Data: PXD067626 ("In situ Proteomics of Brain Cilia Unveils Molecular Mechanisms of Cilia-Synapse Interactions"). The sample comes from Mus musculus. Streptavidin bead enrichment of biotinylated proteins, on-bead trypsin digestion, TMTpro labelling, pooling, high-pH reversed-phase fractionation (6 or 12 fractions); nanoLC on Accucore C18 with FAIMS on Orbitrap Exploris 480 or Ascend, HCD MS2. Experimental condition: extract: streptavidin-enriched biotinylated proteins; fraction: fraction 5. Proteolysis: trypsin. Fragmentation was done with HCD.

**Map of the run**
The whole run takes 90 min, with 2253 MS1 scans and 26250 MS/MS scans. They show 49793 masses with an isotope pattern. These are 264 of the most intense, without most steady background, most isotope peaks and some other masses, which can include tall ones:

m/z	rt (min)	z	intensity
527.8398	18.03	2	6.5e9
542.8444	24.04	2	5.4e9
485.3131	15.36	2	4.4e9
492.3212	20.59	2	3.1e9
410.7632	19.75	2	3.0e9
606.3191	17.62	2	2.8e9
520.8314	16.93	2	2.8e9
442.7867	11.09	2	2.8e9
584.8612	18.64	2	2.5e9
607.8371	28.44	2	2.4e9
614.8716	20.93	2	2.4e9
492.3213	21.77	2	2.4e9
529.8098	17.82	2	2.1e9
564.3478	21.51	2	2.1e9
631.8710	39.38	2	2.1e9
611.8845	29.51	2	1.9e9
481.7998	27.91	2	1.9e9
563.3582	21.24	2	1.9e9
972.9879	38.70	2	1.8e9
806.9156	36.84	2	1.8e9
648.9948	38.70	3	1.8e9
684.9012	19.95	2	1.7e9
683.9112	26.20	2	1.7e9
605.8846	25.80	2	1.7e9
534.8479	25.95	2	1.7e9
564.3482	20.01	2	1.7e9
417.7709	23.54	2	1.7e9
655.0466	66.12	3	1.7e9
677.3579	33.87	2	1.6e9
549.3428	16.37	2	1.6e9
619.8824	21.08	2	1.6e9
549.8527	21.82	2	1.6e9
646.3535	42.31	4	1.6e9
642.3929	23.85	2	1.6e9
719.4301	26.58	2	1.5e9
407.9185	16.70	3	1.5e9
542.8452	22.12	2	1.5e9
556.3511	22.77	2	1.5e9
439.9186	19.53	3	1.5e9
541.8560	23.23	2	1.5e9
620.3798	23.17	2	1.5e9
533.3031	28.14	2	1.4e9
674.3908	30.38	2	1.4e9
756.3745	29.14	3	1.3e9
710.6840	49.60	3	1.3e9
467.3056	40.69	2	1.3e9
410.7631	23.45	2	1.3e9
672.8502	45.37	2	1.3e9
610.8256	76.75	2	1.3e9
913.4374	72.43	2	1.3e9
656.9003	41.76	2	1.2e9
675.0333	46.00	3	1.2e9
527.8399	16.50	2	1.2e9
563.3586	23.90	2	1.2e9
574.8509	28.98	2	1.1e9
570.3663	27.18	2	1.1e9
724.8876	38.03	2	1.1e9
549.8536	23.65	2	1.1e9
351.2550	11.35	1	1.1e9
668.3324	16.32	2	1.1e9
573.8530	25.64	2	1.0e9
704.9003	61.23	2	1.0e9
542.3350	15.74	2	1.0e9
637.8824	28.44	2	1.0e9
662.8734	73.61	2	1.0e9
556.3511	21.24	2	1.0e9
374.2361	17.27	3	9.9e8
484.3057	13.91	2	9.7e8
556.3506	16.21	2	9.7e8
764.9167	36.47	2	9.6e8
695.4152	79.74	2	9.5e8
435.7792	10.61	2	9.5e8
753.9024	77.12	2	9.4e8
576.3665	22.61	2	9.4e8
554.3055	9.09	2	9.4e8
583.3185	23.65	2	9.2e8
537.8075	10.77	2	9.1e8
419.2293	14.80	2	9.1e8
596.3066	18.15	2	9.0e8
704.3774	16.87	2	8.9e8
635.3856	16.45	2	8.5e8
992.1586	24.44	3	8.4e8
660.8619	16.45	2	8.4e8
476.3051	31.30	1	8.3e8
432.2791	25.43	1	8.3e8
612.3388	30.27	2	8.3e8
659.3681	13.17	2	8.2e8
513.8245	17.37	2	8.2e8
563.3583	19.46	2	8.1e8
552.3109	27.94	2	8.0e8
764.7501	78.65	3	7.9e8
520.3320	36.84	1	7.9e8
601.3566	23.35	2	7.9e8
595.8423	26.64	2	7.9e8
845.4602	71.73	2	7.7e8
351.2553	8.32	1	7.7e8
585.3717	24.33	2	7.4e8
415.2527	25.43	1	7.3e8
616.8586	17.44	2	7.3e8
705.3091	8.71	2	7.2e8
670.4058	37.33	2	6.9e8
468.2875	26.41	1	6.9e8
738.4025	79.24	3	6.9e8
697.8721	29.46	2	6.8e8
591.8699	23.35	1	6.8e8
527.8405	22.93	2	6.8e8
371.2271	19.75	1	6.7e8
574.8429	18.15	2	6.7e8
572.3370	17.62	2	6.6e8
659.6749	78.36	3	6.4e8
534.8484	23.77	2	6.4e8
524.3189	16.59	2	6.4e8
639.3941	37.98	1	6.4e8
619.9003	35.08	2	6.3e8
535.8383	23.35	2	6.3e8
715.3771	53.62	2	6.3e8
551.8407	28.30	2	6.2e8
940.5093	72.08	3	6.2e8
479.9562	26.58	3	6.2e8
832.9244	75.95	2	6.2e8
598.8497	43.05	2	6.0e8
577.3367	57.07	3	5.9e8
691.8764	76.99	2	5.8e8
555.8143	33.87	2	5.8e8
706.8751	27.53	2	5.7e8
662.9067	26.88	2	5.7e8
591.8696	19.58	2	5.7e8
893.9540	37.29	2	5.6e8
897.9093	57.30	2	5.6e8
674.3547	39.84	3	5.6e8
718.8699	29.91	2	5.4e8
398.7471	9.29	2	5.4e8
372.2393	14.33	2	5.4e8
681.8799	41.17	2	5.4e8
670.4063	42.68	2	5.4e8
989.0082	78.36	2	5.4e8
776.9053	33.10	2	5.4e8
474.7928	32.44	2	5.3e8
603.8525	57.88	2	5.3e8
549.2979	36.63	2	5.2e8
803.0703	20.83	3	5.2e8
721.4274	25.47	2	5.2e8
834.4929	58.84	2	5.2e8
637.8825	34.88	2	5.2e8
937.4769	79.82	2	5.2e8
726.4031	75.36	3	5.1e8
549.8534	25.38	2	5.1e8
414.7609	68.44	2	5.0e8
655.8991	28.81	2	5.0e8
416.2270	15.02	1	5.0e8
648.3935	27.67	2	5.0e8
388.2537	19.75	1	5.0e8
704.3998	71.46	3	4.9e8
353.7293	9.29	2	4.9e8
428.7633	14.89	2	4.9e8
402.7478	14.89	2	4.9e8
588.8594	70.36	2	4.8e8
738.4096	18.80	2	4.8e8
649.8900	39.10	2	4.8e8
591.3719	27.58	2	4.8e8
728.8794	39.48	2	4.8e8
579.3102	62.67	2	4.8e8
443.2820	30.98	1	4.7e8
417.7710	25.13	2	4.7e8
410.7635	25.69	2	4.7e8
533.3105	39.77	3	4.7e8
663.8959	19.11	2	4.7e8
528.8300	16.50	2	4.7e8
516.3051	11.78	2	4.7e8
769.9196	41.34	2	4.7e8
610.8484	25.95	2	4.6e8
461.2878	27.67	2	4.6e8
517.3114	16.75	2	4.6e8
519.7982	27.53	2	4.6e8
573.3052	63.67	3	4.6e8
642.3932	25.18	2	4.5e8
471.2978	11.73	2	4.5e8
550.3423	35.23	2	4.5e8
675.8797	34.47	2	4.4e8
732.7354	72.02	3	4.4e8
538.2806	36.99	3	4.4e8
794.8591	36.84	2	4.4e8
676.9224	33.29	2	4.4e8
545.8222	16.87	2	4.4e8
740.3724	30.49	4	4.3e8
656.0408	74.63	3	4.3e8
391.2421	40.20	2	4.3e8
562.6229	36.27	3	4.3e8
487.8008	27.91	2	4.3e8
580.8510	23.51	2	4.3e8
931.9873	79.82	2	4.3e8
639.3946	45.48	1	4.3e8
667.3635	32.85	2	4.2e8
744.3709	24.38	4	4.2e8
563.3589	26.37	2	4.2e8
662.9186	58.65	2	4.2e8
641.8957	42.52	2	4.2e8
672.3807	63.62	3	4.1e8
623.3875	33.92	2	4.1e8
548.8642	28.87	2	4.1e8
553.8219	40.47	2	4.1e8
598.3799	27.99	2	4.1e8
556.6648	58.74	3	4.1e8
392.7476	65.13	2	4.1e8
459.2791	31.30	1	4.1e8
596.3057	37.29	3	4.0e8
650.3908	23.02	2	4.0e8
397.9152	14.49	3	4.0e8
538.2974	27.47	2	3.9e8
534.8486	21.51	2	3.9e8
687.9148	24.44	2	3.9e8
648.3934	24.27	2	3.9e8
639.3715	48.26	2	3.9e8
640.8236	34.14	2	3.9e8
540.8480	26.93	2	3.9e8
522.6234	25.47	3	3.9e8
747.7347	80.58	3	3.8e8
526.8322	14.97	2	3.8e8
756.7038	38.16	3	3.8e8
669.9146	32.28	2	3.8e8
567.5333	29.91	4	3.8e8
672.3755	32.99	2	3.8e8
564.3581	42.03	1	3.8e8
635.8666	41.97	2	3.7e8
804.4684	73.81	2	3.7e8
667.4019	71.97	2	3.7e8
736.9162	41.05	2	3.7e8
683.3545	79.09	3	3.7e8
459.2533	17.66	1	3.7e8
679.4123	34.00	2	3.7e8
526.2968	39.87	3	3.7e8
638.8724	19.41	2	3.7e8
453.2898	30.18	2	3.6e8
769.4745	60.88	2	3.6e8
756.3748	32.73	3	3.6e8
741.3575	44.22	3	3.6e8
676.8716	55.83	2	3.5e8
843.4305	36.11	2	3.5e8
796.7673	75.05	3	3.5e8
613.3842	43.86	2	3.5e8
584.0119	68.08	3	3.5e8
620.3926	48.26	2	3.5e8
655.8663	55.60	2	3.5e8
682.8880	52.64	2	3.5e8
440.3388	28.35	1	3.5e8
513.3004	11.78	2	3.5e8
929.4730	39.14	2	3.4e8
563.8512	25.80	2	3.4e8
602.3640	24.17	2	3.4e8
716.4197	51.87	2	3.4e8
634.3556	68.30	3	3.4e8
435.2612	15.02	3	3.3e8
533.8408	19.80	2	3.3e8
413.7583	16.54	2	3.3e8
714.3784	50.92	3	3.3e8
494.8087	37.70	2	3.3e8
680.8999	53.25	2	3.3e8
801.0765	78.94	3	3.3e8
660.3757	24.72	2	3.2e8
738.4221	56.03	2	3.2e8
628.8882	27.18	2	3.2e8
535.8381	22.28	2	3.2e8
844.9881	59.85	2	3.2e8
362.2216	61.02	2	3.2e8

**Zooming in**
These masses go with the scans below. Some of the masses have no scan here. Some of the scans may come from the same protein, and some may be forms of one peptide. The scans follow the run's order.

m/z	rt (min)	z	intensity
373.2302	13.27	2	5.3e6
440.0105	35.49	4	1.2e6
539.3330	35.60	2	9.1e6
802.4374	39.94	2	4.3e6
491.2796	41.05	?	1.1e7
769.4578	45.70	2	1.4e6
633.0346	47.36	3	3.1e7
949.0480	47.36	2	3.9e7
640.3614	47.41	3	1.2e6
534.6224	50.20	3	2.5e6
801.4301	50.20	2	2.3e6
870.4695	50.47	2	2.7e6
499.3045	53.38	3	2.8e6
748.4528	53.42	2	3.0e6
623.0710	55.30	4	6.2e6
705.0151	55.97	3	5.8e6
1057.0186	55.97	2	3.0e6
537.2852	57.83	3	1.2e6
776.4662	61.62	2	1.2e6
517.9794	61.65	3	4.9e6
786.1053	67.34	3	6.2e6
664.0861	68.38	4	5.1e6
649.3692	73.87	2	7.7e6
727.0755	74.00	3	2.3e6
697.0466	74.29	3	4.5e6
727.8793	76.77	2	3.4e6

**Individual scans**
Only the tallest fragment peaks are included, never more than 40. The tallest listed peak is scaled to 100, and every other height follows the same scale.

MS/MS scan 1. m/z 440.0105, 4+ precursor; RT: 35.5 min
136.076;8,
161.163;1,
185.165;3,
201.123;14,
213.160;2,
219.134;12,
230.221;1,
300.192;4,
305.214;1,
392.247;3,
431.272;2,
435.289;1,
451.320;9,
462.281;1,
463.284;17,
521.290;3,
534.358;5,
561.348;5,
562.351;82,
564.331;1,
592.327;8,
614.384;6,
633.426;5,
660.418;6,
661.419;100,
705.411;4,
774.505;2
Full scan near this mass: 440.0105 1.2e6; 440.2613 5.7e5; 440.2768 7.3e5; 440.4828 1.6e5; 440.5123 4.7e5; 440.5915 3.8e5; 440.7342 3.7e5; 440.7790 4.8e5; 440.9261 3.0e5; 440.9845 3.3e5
Fragment ions:
y5+++: 305.214
y1: 451.320
b2: 521.290
Sequence: [+304.2071]-ESEHGLLVHK[+304.2071] [70%] or other [30%]
Protein: Bifunctional apoptosis regulator (Bfar, Q8R079), if the peptide is right

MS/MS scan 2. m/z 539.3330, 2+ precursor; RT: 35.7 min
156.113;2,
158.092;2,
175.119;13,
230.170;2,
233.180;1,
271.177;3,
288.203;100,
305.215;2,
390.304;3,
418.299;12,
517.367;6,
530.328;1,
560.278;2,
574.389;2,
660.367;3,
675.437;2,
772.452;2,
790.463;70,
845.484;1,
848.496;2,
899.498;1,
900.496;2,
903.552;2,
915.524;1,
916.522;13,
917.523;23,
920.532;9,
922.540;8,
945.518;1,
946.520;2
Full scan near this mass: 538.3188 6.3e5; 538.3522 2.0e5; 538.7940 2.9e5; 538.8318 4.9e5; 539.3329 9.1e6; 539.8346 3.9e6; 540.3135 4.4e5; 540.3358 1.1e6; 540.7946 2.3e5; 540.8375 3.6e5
Fragment ions:
y1-NH3: 158.092
y1: 175.119
y2-NH3: 271.177
y2: 288.203
intact tag: 305.215
a1: 390.304
b1: 418.299
b2: 517.367
p-H2O++: 530.328
b3: 574.389
y6: 660.367
b4: 675.437
b5-H2O: 772.452
b5: 790.463
b6: 903.552
Sequence: [+304.2071]-IVGTDIR [99%]
Protein: E3 ubiquitin-protein ligase RNF123 (Rnf123, Q5XPI3)

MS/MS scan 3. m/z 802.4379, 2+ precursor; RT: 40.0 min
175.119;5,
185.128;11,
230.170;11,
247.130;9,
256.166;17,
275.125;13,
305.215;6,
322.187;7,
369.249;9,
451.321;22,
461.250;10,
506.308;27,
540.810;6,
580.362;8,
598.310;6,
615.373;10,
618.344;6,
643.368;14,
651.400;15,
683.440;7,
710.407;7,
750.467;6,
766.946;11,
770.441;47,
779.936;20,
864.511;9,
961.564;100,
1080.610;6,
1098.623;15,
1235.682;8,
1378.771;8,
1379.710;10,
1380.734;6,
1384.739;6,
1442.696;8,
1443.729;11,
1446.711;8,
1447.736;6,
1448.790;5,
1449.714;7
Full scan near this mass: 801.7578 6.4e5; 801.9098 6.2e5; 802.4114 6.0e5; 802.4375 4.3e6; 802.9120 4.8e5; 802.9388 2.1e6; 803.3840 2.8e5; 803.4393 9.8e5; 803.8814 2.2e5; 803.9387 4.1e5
Fragment ions:
intact tag: 305.215
y1: 451.321
p-CH4SO++: 770.441
Sequence: [+304.2071]-NEM[+15.9949]DVMIK[+304.2071] [30%] or [+304.2071]-NEMDVM[+15.9949]IK[+304.2071] [30%] or other [40%]
Same sequence; the site is what is uncertain.
Protein: Inositol monophosphatase 1 (Impa1, O55023), if the peptide is right

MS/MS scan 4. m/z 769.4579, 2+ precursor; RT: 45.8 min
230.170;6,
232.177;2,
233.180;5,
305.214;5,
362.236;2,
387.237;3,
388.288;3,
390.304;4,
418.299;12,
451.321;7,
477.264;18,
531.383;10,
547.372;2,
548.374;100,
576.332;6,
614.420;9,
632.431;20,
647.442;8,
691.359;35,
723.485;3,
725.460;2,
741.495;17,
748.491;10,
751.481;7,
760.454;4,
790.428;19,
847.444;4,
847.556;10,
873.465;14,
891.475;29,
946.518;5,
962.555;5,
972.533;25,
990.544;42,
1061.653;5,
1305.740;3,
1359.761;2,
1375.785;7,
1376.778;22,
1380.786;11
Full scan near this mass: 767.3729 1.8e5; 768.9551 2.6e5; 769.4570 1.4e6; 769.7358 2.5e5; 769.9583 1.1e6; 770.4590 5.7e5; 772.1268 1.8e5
Fragment ions:
intact tag: 305.214
b1: 362.236
y1: 451.321
b2: 477.264
y2: 548.374
b3: 576.332
y3: 647.442
b4: 691.359
y4: 748.491
p-H2O++: 760.454
b5: 790.428
y5: 847.556
b6-H2O: 873.465
b6: 891.475
a7: 962.555
b7-H2O: 972.533
b7: 990.544
y7: 1061.653
Sequence: [+304.2071]-GDVDVTVPK[+304.2071] [99%]
Protein: AHNAK nucleoprotein (Ahnak, E9Q616)

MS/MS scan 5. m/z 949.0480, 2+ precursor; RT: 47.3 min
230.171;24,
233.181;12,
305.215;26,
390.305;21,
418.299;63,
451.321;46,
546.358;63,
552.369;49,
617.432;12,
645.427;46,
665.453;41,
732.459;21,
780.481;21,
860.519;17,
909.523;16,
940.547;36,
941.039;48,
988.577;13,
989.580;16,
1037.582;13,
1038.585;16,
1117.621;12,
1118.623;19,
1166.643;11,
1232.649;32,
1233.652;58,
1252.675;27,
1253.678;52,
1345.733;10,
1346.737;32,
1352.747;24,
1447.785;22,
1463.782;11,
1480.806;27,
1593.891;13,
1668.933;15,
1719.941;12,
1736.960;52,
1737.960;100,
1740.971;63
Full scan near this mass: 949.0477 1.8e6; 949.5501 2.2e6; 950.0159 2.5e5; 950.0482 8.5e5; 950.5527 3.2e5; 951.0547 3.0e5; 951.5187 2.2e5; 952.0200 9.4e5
Fragment ions:
intact tag: 305.215
a1: 390.305
b1: 418.299
y1: 451.321
b2: 546.358
y2: 552.369
a3: 617.432
b3: 645.427
y3: 665.453
b4: 732.459
y4: 780.481
b5: 860.519
y5: 909.523
b6: 988.577
b6 M+1: 989.580
y6: 1037.582
y6 M+1: 1038.585
b7: 1117.621
b8: 1232.649
y8: 1252.675
b9: 1345.733
Sequence: [+304.2071]-LQVSQQEDITK[+304.2071] [99%]
Protein: Inositol monophosphatase 1 (Impa1, O55023)

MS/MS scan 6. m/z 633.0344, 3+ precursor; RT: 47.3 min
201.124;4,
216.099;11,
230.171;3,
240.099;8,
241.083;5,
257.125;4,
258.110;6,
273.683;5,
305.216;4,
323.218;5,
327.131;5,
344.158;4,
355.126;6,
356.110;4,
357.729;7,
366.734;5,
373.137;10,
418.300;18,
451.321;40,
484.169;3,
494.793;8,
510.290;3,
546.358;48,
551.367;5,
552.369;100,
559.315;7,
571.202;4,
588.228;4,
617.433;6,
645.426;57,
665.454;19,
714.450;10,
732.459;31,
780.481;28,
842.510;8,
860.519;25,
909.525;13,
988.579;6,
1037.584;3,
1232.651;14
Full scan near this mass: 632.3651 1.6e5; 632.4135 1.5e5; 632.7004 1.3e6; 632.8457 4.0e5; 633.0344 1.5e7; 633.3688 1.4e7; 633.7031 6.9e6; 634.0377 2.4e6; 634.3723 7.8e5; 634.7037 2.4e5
The same neutral mass as scan 5, at another charge and at about the same time. Shared peaks include scan 5's b6, b8, y1, y2, y3, y4, y5 and y6.
Fragment ions:
int SQ: 216.099
int QE-H2O: 240.099
int QQ: 257.125
int QE: 258.110
intact tag: 305.216
int SQQ: 344.158
int QED-H2O: 355.126
int QED: 373.137
b1: 418.300
y1: 451.321
y6-H2O++: 510.290
b2: 546.358
y2: 552.369
a3: 617.433
b3: 645.426
y3: 665.454
b4-H2O: 714.450
b4: 732.459
y4: 780.481
b5-H2O: 842.510
b5: 860.519
y5: 909.525
b6: 988.579
y6: 1037.584
b8: 1232.651
Sequence: [+304.2071]-LQVSQQEDITK[+304.2071] [99%]
Protein: Inositol monophosphatase 1 (Impa1, O55023)

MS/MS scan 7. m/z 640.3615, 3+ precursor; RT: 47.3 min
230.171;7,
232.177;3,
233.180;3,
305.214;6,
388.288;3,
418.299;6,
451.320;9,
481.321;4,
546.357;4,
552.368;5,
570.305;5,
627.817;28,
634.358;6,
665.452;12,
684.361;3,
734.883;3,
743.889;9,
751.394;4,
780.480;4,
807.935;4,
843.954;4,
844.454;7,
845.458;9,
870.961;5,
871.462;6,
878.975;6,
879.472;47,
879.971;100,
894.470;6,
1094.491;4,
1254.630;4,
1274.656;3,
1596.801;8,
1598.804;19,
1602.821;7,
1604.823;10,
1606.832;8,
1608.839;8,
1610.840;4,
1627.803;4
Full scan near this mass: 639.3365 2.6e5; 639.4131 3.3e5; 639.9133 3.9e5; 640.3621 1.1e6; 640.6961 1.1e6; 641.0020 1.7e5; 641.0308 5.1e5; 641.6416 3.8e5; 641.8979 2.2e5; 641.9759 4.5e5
Fragment ions:
intact tag: 305.214
b1: 418.299
y1: 451.320
b2: 546.357
y2: 552.368
p-H2O+++: 634.358
y3: 665.452
y10++: 751.394
y4: 780.480
b8: 1254.630
y8: 1274.656
Sequence: [+304.2071]-LQVSQQEDITK[+304.2071] and a sodium ion in place of a proton (+21.982 Da), position not fixed by the fragments [40%] or other [60%]
Protein: Inositol monophosphatase 1 (Impa1, O55023), if the peptide is right

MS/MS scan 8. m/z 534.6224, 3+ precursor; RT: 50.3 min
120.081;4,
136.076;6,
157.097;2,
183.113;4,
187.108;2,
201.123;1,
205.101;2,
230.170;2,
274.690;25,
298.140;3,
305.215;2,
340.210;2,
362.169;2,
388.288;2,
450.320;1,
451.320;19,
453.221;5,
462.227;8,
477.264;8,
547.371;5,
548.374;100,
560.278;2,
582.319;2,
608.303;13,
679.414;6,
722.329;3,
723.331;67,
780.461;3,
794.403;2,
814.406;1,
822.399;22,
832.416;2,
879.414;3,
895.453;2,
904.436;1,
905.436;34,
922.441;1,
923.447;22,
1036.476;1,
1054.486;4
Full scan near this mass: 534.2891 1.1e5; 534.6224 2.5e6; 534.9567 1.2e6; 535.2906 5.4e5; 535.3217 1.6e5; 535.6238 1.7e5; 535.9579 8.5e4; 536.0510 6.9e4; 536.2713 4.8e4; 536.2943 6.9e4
Fragment ions:
int VT-H2O: 183.113
int VT: 201.123
y2++: 274.690
intact tag: 305.215
y3++: 340.210
y1: 451.320
b2: 477.264
y2: 548.374
b3: 608.303
y3: 679.414
b4: 723.331
y4: 780.461
a5: 794.403
b5: 822.399
a6: 895.453
b6-H2O: 905.436
b6: 923.447
b7-H2O: 1036.476
b7: 1054.486
Sequence: [+304.2071]-GDMDVTMPK[+304.2071] [99%]
Protein: AHNAK nucleoprotein (Ahnak, E9Q616)

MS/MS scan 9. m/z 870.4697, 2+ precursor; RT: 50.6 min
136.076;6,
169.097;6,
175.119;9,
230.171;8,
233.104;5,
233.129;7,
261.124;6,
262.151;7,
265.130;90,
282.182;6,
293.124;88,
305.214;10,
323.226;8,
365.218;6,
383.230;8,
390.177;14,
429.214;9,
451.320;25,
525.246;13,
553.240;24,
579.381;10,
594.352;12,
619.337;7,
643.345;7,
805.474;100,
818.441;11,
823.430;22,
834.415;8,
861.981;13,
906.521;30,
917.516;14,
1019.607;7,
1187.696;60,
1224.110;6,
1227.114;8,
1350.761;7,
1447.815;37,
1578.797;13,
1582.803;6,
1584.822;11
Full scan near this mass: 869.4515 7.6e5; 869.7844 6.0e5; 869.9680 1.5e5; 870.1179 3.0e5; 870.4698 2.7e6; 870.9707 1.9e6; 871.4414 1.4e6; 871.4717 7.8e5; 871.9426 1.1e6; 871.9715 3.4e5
Fragment ions:
intact tag: 305.214
y1: 451.320
b5: 818.441
y4: 823.430
b6: 917.516
Sequence: [+304.2071]-GPVMEVPC[+57.0215]DK[+304.2071] [50%] or other [50%]
Protein: Calcium/calmodulin-dependent protein kinase kinase 1 (Camkk1, Q8VBY2), if the peptide is right

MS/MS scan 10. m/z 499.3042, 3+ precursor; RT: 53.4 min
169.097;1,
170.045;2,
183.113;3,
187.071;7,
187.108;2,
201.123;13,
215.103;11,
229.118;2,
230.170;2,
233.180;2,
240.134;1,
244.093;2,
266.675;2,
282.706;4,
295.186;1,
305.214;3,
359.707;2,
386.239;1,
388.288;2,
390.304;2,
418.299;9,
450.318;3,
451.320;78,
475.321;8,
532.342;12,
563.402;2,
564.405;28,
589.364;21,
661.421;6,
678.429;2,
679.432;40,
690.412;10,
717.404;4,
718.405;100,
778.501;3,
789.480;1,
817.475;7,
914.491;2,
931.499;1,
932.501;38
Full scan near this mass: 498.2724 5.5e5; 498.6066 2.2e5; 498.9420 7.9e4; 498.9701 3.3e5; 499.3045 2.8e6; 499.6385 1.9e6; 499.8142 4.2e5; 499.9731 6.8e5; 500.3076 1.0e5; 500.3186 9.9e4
Fragment ions:
int GE: 187.071
int VD-CO: 187.108
int EV-CO: 201.123
int VD: 215.103
int EV: 229.118
int GGE: 244.093
y2++: 282.706
intact tag: 305.214
a1: 390.304
b1: 418.299
y1: 451.320
b2: 475.321
b3: 532.342
y2: 564.405
b4: 589.364
y3-H2O: 661.421
y3: 679.432
a5: 690.412
b5: 718.405
y4: 778.501
a6: 789.480
b6: 817.475
b7-H2O: 914.491
b7: 932.501
Sequence: [+304.2071]-LGGGEVDLK[+304.2071] [99%]
Protein: AHNAK nucleoprotein (Ahnak, E9Q616)

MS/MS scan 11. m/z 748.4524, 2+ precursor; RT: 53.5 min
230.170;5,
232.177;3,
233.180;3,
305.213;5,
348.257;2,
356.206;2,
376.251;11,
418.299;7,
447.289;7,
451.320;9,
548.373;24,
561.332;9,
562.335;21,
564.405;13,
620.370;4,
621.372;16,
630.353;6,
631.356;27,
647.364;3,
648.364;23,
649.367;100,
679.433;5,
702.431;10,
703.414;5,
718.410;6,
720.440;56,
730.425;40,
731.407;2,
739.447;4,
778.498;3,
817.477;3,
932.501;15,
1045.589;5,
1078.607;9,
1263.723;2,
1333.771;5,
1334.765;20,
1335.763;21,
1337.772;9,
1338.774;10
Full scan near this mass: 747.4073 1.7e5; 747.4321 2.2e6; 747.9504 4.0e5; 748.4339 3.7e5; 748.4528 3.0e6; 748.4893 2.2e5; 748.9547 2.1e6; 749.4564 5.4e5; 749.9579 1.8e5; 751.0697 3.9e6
The same neutral mass as scan 10, in a different charge state and at about the same time. The peaks in common include that scan's b1, b5, b6, b7, y1, y2, y3 and y4.
Fragment ions:
intact tag: 305.213
b1: 418.299
y1: 451.320
y2: 564.405
y3: 679.433
b5: 718.410
p-H2O++: 739.447
y4: 778.498
b6: 817.477
b7: 932.501
b8: 1045.589
y8: 1078.607
Sequence: [+304.2071]-LGGGEVDLK[+304.2071] [90%]
Protein: AHNAK nucleoprotein (Ahnak, E9Q616)

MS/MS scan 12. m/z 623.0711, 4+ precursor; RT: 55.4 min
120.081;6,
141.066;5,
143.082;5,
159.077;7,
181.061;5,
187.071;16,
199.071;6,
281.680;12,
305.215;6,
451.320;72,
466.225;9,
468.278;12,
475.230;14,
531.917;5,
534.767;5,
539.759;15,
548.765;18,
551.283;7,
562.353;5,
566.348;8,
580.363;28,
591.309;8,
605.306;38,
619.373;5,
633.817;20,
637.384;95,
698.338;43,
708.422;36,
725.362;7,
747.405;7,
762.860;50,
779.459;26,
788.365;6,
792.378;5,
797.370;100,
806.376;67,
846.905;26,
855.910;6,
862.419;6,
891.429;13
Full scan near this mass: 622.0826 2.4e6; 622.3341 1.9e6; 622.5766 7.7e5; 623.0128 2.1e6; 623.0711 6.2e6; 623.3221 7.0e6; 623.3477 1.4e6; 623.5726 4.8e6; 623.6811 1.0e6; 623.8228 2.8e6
Fragment ions:
immonium F: 120.081
int AA: 143.082
int GE-CO: 159.077
int GE: 187.071
y2-H2O++: 281.680
intact tag: 305.215
y1: 451.320
b5-H2O++: 466.225
b1: 468.278
b5++: 475.230
b6-H2O++: 539.759
b6++: 548.765
y2-H2O: 562.353
y2: 580.363
b7++: 605.306
y3-H2O: 619.373
b8++: 633.817
y3: 637.384
b9++: 698.338
y4: 708.422
b3: 725.362
b10++: 762.860
y5: 779.459
b11-H2O++: 797.370
b11++: 806.376
b12-H2O++: 846.905
b12++: 855.910
b4: 862.419
b13++: 891.429
Sequence: [+304.2071]-YPC[+57.0215]HSFIGEESVAAGEK[+304.2071] [99%]
Protein: Inositol monophosphatase 1 (Impa1, O55023)

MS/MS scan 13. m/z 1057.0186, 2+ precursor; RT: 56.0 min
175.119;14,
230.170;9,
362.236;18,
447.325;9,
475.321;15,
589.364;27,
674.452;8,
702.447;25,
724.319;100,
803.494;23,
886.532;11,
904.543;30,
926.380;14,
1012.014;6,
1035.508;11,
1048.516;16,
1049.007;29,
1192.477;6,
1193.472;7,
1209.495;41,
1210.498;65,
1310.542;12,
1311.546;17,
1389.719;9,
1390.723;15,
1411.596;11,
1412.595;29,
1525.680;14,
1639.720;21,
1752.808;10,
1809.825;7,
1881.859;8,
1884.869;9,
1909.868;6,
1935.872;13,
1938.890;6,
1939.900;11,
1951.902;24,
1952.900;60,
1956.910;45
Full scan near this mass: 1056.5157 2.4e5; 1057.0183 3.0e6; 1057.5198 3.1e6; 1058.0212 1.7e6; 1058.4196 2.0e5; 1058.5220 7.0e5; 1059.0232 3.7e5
Fragment ions:
y1: 175.119
b1: 362.236
a2: 447.325
b2: 475.321
b3: 589.364
a4: 674.452
b4: 702.447
y6: 724.319
b5: 803.494
b6-H2O: 886.532
b6: 904.543
y8: 926.380
p-NH3++: 1048.516
y11-NH3: 1192.477
y11-NH3 M+1: 1193.472
y11: 1209.495
y12: 1310.542
y12 M+1: 1311.546
b11: 1389.719
y13: 1411.596
Sequence: [+304.2071]-GLNLTTPGESDGFC[+57.0215]ANR [99%]
Protein: Coronin-7 (Coro7, Q9D2V7)

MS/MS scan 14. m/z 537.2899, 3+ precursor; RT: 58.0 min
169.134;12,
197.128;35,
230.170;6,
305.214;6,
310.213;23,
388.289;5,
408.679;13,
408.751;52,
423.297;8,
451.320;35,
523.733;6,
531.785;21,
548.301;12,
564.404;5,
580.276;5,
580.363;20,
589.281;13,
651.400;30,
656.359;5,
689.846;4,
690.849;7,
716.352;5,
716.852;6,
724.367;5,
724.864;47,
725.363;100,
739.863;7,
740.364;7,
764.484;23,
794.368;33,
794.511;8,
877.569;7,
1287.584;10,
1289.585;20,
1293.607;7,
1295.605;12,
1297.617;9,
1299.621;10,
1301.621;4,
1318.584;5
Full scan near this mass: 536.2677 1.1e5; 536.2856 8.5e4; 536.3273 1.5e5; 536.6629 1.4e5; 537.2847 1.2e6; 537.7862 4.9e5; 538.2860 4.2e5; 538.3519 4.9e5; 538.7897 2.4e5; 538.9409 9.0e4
Fragment ions:
intact tag: 305.214
y1: 451.320
y6++: 531.785
b2: 548.301
y2: 564.404
y4: 794.511
Sequence: [+304.2071]-NEMDVMIK[+304.2071], carrying a sodium ion in place of a proton (+21.982 Da) at an undetermined site [40%] or other [60%]
Protein: Inositol monophosphatase 1 (Impa1, O55023), if the peptide is right

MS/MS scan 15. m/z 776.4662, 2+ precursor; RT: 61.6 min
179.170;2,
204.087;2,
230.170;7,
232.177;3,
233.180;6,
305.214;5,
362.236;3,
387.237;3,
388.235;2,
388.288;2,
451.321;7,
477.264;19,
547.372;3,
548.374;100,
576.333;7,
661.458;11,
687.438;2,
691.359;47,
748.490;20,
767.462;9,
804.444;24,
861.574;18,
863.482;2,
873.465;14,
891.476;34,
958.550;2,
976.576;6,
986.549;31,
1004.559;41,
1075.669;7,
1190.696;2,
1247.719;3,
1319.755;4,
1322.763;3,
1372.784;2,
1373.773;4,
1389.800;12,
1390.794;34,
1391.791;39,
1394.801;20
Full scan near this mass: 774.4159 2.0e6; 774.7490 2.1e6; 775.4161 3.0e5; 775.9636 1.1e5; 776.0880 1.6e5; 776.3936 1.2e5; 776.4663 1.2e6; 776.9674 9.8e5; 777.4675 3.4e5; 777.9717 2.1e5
Fragment ions:
intact tag: 305.214
b1: 362.236
y1: 451.321
b2: 477.264
y2: 548.374
b3: 576.333
y3: 661.458
b4: 691.359
y4: 748.490
p-H2O++: 767.462
b5: 804.444
y5: 861.574
a6: 863.482
b6-H2O: 873.465
b6: 891.476
b7-H2O: 986.549
b7: 1004.559
y7: 1075.669
y8: 1190.696
Sequence: [+304.2071]-GDVDISLPK[+304.2071] [99%]
Protein: AHNAK nucleoprotein (Ahnak, E9Q616)

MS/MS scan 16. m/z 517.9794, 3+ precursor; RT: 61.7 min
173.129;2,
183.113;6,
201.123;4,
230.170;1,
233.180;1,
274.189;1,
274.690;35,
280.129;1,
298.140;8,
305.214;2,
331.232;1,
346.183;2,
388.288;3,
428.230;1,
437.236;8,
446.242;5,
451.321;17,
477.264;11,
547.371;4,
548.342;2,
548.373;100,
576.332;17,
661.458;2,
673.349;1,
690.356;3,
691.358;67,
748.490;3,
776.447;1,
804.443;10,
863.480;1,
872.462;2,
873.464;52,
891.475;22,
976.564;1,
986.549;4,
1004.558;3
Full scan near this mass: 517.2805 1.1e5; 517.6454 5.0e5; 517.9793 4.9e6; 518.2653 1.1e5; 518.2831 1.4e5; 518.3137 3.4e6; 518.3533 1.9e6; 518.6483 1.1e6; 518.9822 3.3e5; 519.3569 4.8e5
Same neutral mass as scan 15, in a different charge state and at about the same time. Shared peaks include that scan's b4, b5, b6, b7, y1, y2, y3 and y4.
Fragment ions:
int IS-CO: 173.129
int IS-H2O: 183.113
int IS: 201.123
y2++: 274.690
intact tag: 305.214
y3++: 331.232
y1: 451.321
b2: 477.264
a3: 548.342
y2: 548.373
b3: 576.332
y3: 661.458
b4-H2O: 673.349
b4: 691.358
y4: 748.490
a5: 776.447
b5: 804.443
a6: 863.480
b6-H2O: 873.464
b6: 891.475
a7: 976.564
b7-H2O: 986.549
b7: 1004.558
Sequence: [+304.2071]-GDVDISLPK[+304.2071] [99%]
Protein: AHNAK nucleoprotein (Ahnak, E9Q616)

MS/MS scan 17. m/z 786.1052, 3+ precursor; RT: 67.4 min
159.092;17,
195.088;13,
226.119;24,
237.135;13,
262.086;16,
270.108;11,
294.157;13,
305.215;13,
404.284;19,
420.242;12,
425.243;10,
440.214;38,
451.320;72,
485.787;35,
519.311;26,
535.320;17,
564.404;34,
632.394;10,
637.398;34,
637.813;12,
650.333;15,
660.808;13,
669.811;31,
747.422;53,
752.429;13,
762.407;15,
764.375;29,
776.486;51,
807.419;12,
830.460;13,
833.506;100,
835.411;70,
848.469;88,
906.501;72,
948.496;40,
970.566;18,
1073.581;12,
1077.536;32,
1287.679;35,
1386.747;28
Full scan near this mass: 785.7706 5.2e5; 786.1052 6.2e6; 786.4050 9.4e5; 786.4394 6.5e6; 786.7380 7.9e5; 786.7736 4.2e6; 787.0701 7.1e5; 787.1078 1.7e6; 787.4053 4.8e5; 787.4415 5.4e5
Fragment ions:
int HG: 195.088
int PQ: 226.119
int VH: 237.135
int GPD: 270.108
int VHG: 294.157
intact tag: 305.215
b1: 404.284
int PQVD: 440.214
y1: 451.320
y6++: 485.787
b2: 519.311
y7++: 535.320
y2: 564.404
b3: 632.394
b4: 747.422
b11++: 762.407
y4: 776.486
b5-H2O: 830.460
y5: 833.506
b5: 848.469
y6: 970.566
b7: 1073.581
b9: 1287.679
b10: 1386.747
Sequence: [+304.2071]-VDIDTPQVDVHGPDLK[+304.2071] [99%]
Protein: AHNAK nucleoprotein (Ahnak, E9Q616)

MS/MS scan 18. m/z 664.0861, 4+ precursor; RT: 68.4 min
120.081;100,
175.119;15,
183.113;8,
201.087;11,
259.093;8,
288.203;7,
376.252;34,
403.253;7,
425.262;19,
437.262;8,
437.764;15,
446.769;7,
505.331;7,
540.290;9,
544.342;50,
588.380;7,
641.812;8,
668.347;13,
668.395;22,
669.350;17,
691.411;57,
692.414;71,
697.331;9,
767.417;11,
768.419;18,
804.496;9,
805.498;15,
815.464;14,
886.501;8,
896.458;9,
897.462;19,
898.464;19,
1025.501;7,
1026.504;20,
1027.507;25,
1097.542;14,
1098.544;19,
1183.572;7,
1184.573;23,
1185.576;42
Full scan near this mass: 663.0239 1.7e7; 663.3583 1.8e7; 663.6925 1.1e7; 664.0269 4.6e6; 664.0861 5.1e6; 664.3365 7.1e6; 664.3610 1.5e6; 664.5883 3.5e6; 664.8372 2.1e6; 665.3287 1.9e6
Fragment ions:
immonium F: 120.081
b2: 505.331
y2: 588.380
y8++: 641.812
b3: 668.395
y9-NH3++: 697.331
b4: 815.464
b5: 886.501
Sequence: [+304.2071]-TVYFAEEVQC[+57.0215]EGNSFHK[+304.2071] [90%]
Protein: Cysteine and glycine-rich protein 1 (Csrp1, P97315)

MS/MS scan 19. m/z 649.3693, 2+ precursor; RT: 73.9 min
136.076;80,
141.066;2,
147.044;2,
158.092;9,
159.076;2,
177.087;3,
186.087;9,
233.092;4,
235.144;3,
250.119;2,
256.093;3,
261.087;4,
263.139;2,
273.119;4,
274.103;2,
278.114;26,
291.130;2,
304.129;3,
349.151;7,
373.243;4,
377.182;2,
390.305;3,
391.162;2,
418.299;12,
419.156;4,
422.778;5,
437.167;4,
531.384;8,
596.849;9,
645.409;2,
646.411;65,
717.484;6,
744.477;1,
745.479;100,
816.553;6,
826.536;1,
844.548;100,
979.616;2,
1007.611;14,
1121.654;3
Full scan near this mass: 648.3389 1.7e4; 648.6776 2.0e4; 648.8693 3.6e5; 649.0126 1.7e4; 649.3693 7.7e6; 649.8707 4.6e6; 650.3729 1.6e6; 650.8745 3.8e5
Fragment ions:
immonium Y: 136.076
int NA-CO: 158.092
y2-H2O: 159.076
y2: 177.087
int NA: 186.087
int VY-CO: 235.144
int YN-CO: 250.119
int VY: 263.139
y3-H2O: 273.119
y3-NH3: 274.103
int YN: 278.114
y3: 291.130
int YNA: 349.151
int VYN: 377.182
a1: 390.305
b1: 418.299
y4-NH3: 437.167
b2: 531.384
b3: 646.411
a4: 717.484
b4: 745.479
a5: 816.553
b5-H2O: 826.536
b5: 844.548
a6: 979.616
b6: 1007.611
b7: 1121.654
Sequence: [+304.2071]-IIDVVYNAS [99%]
Protein: Small ribosomal subunit protein eS8 (Rps8, P62242)

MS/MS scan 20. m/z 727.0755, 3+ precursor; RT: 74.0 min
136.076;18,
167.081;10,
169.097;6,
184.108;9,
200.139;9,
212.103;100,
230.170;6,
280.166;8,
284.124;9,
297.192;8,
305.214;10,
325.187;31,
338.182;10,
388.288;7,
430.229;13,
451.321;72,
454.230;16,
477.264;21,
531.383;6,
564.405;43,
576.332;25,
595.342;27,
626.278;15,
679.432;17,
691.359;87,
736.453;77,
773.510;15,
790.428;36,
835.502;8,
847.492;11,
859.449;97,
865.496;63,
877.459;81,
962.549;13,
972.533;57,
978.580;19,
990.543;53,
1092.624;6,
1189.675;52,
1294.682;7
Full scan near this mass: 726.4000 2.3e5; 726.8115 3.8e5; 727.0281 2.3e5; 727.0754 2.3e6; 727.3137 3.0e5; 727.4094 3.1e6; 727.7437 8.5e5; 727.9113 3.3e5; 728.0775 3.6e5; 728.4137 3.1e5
Fragment ions:
int PN-CO: 184.108
int PN: 212.103
intact tag: 305.214
int IPN: 325.187
y1: 451.321
int PNIE: 454.230
b2: 477.264
y2: 564.405
b3: 576.332
y8++: 595.342
int PNIEGD: 626.278
y3: 679.432
b4: 691.359
y4: 736.453
b5: 790.428
y5-H2O: 847.492
b6-H2O: 859.449
y5: 865.496
b6: 877.459
a7: 962.549
b7-H2O: 972.533
y6: 978.580
b7: 990.543
y7: 1092.624
y8: 1189.675
Sequence: [+304.2071]-GDVDVSIPNIEGDLK[+304.2071] [99%]
Protein: AHNAK nucleoprotein (Ahnak, E9Q616)

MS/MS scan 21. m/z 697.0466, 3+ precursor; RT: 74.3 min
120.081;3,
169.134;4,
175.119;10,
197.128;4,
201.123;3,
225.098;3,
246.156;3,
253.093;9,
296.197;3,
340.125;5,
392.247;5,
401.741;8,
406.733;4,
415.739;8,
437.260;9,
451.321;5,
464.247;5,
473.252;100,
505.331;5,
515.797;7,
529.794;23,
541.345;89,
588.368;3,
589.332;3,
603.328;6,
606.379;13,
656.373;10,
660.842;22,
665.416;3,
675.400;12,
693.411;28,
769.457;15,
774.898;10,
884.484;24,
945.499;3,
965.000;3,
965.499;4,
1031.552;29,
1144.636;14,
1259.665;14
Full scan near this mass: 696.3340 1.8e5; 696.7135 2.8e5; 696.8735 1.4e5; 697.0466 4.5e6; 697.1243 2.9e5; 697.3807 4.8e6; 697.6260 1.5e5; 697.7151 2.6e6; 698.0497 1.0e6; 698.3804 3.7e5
Fragment ions:
immonium F: 120.081
int PV-CO: 169.134
y1: 175.119
int PV: 197.128
int SH: 225.098
y2: 246.156
int HD: 253.093
int PVV: 296.197
int SHD: 340.125
b1: 392.247
b5-H2O++: 406.733
b5++: 415.739
b6-H2O++: 464.247
b6++: 473.252
b2: 505.331
b7++: 529.794
y5: 541.345
b3-H2O: 588.368
b8++: 603.328
b3: 606.379
y6: 656.373
b9++: 660.842
a4: 665.416
b4-H2O: 675.400
b4: 693.411
y7: 769.457
b11++: 774.898
y8: 884.484
b6: 945.499
y9: 1031.552
y10: 1144.636
y11: 1259.665
Sequence: [+304.2071]-SLTSHDLFDIDPVVAR [99%]
Protein: E3 ubiquitin-protein ligase TRIP12 (Trip12, G5E870)

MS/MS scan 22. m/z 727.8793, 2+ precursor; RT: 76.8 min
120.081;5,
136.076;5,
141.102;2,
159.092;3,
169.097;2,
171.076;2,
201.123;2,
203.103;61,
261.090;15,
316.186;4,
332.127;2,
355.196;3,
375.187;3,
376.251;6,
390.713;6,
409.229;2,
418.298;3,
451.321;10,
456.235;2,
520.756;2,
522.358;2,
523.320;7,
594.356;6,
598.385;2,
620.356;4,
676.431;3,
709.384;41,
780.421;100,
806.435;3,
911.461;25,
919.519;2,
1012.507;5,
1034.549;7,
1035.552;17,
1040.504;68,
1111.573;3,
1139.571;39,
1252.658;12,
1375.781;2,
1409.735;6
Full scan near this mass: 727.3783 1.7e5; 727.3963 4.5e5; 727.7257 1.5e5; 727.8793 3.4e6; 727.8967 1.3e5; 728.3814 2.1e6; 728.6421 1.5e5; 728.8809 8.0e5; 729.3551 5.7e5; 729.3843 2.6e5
Fragment ions:
immonium F: 120.081
y2: 203.103
int ME: 261.090
y3: 316.186
int AME: 332.127
b1: 376.251
b2: 523.320
b3: 594.356
b4: 709.384
b5: 780.421
b6: 911.461
a7: 1012.507
b7: 1040.504
a8: 1111.573
b8: 1139.571
b9: 1252.658
Sequence: [+304.2071]-AFADAMEVIPS [99%]
Protein: T-complex protein 1 subunit delta (Cct4, P80315)

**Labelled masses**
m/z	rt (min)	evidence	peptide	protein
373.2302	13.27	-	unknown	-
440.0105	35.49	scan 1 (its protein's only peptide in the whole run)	[+304.2071]-ESEHGLLVHK[+304.2071] (uncertain)	Bfar, if the peptide is right (rests on one peptide)
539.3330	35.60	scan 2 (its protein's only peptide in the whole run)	[+304.2071]-IVGTDIR	Rnf123 (rests on one peptide)
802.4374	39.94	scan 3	[+304.2071]-NEM[+15.9949]DVMIK[+304.2071] (only a guess)	Impa1, if the peptide is right
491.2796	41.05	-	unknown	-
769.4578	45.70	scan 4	[+304.2071]-GDVDVTVPK[+304.2071]	Ahnak
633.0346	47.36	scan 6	[+304.2071]-LQVSQQEDITK[+304.2071]	Impa1
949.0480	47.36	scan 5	[+304.2071]-LQVSQQEDITK[+304.2071]	Impa1
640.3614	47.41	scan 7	[+304.2071]-LQVSQQEDITK[+304.2071] with a sodium ion in place of a proton (+21.982 Da); the site is not settled (only a guess)	Impa1, if the peptide is right
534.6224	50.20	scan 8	[+304.2071]-GDMDVTMPK[+304.2071]	Ahnak
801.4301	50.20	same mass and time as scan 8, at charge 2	[+304.2071]-GDMDVTMPK[+304.2071]	Ahnak
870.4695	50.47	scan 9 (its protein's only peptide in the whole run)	[+304.2071]-GPVMEVPC[+57.0215]DK[+304.2071] (uncertain)	Camkk1, if the peptide is right (rests on one peptide)
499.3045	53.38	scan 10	[+304.2071]-LGGGEVDLK[+304.2071]	Ahnak
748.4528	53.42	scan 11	[+304.2071]-LGGGEVDLK[+304.2071]	Ahnak
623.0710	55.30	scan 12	[+304.2071]-YPC[+57.0215]HSFIGEESVAAGEK[+304.2071]	Impa1
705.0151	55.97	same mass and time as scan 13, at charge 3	[+304.2071]-GLNLTTPGESDGFC[+57.0215]ANR	Coro7
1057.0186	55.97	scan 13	[+304.2071]-GLNLTTPGESDGFC[+57.0215]ANR	Coro7
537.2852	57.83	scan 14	[+304.2071]-NEMDVMIK[+304.2071] plus a sodium ion in place of a proton (+21.982 Da), site not determined (only a guess)	Impa1, if the peptide is right
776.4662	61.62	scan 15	[+304.2071]-GDVDISLPK[+304.2071]	Ahnak
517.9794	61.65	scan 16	[+304.2071]-GDVDISLPK[+304.2071]	Ahnak
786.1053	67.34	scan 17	[+304.2071]-VDIDTPQVDVHGPDLK[+304.2071]	Ahnak
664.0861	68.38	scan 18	[+304.2071]-TVYFAEEVQC[+57.0215]EGNSFHK[+304.2071]	Csrp1
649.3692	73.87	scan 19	[+304.2071]-IIDVVYNAS	Rps8
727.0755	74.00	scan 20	[+304.2071]-GDVDVSIPNIEGDLK[+304.2071]	Ahnak
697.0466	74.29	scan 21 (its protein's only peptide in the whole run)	[+304.2071]-SLTSHDLFDIDPVVAR	Trip12 (rests on one peptide)
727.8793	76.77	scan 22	[+304.2071]-AFADAMEVIPS	Cct4

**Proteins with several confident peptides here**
- Scans 4, 8, 10, 11, 15, 16, 17 and 20: 6 peptides of AHNAK nucleoprotein (Ahnak, E9Q616). These scans cover residues 732-747, 1781-1789, 2117-2125, 2453-2461, 2963-2977 and 4715-4723 of its 5656 residues.
- Scans 5, 6 and 12: 2 peptides of Inositol monophosphatase 1 (Impa1, O55023). These scans cover residues 62-78 and 146-156 of its 277 residues. Scans 3, 7 and 14 may belong here too.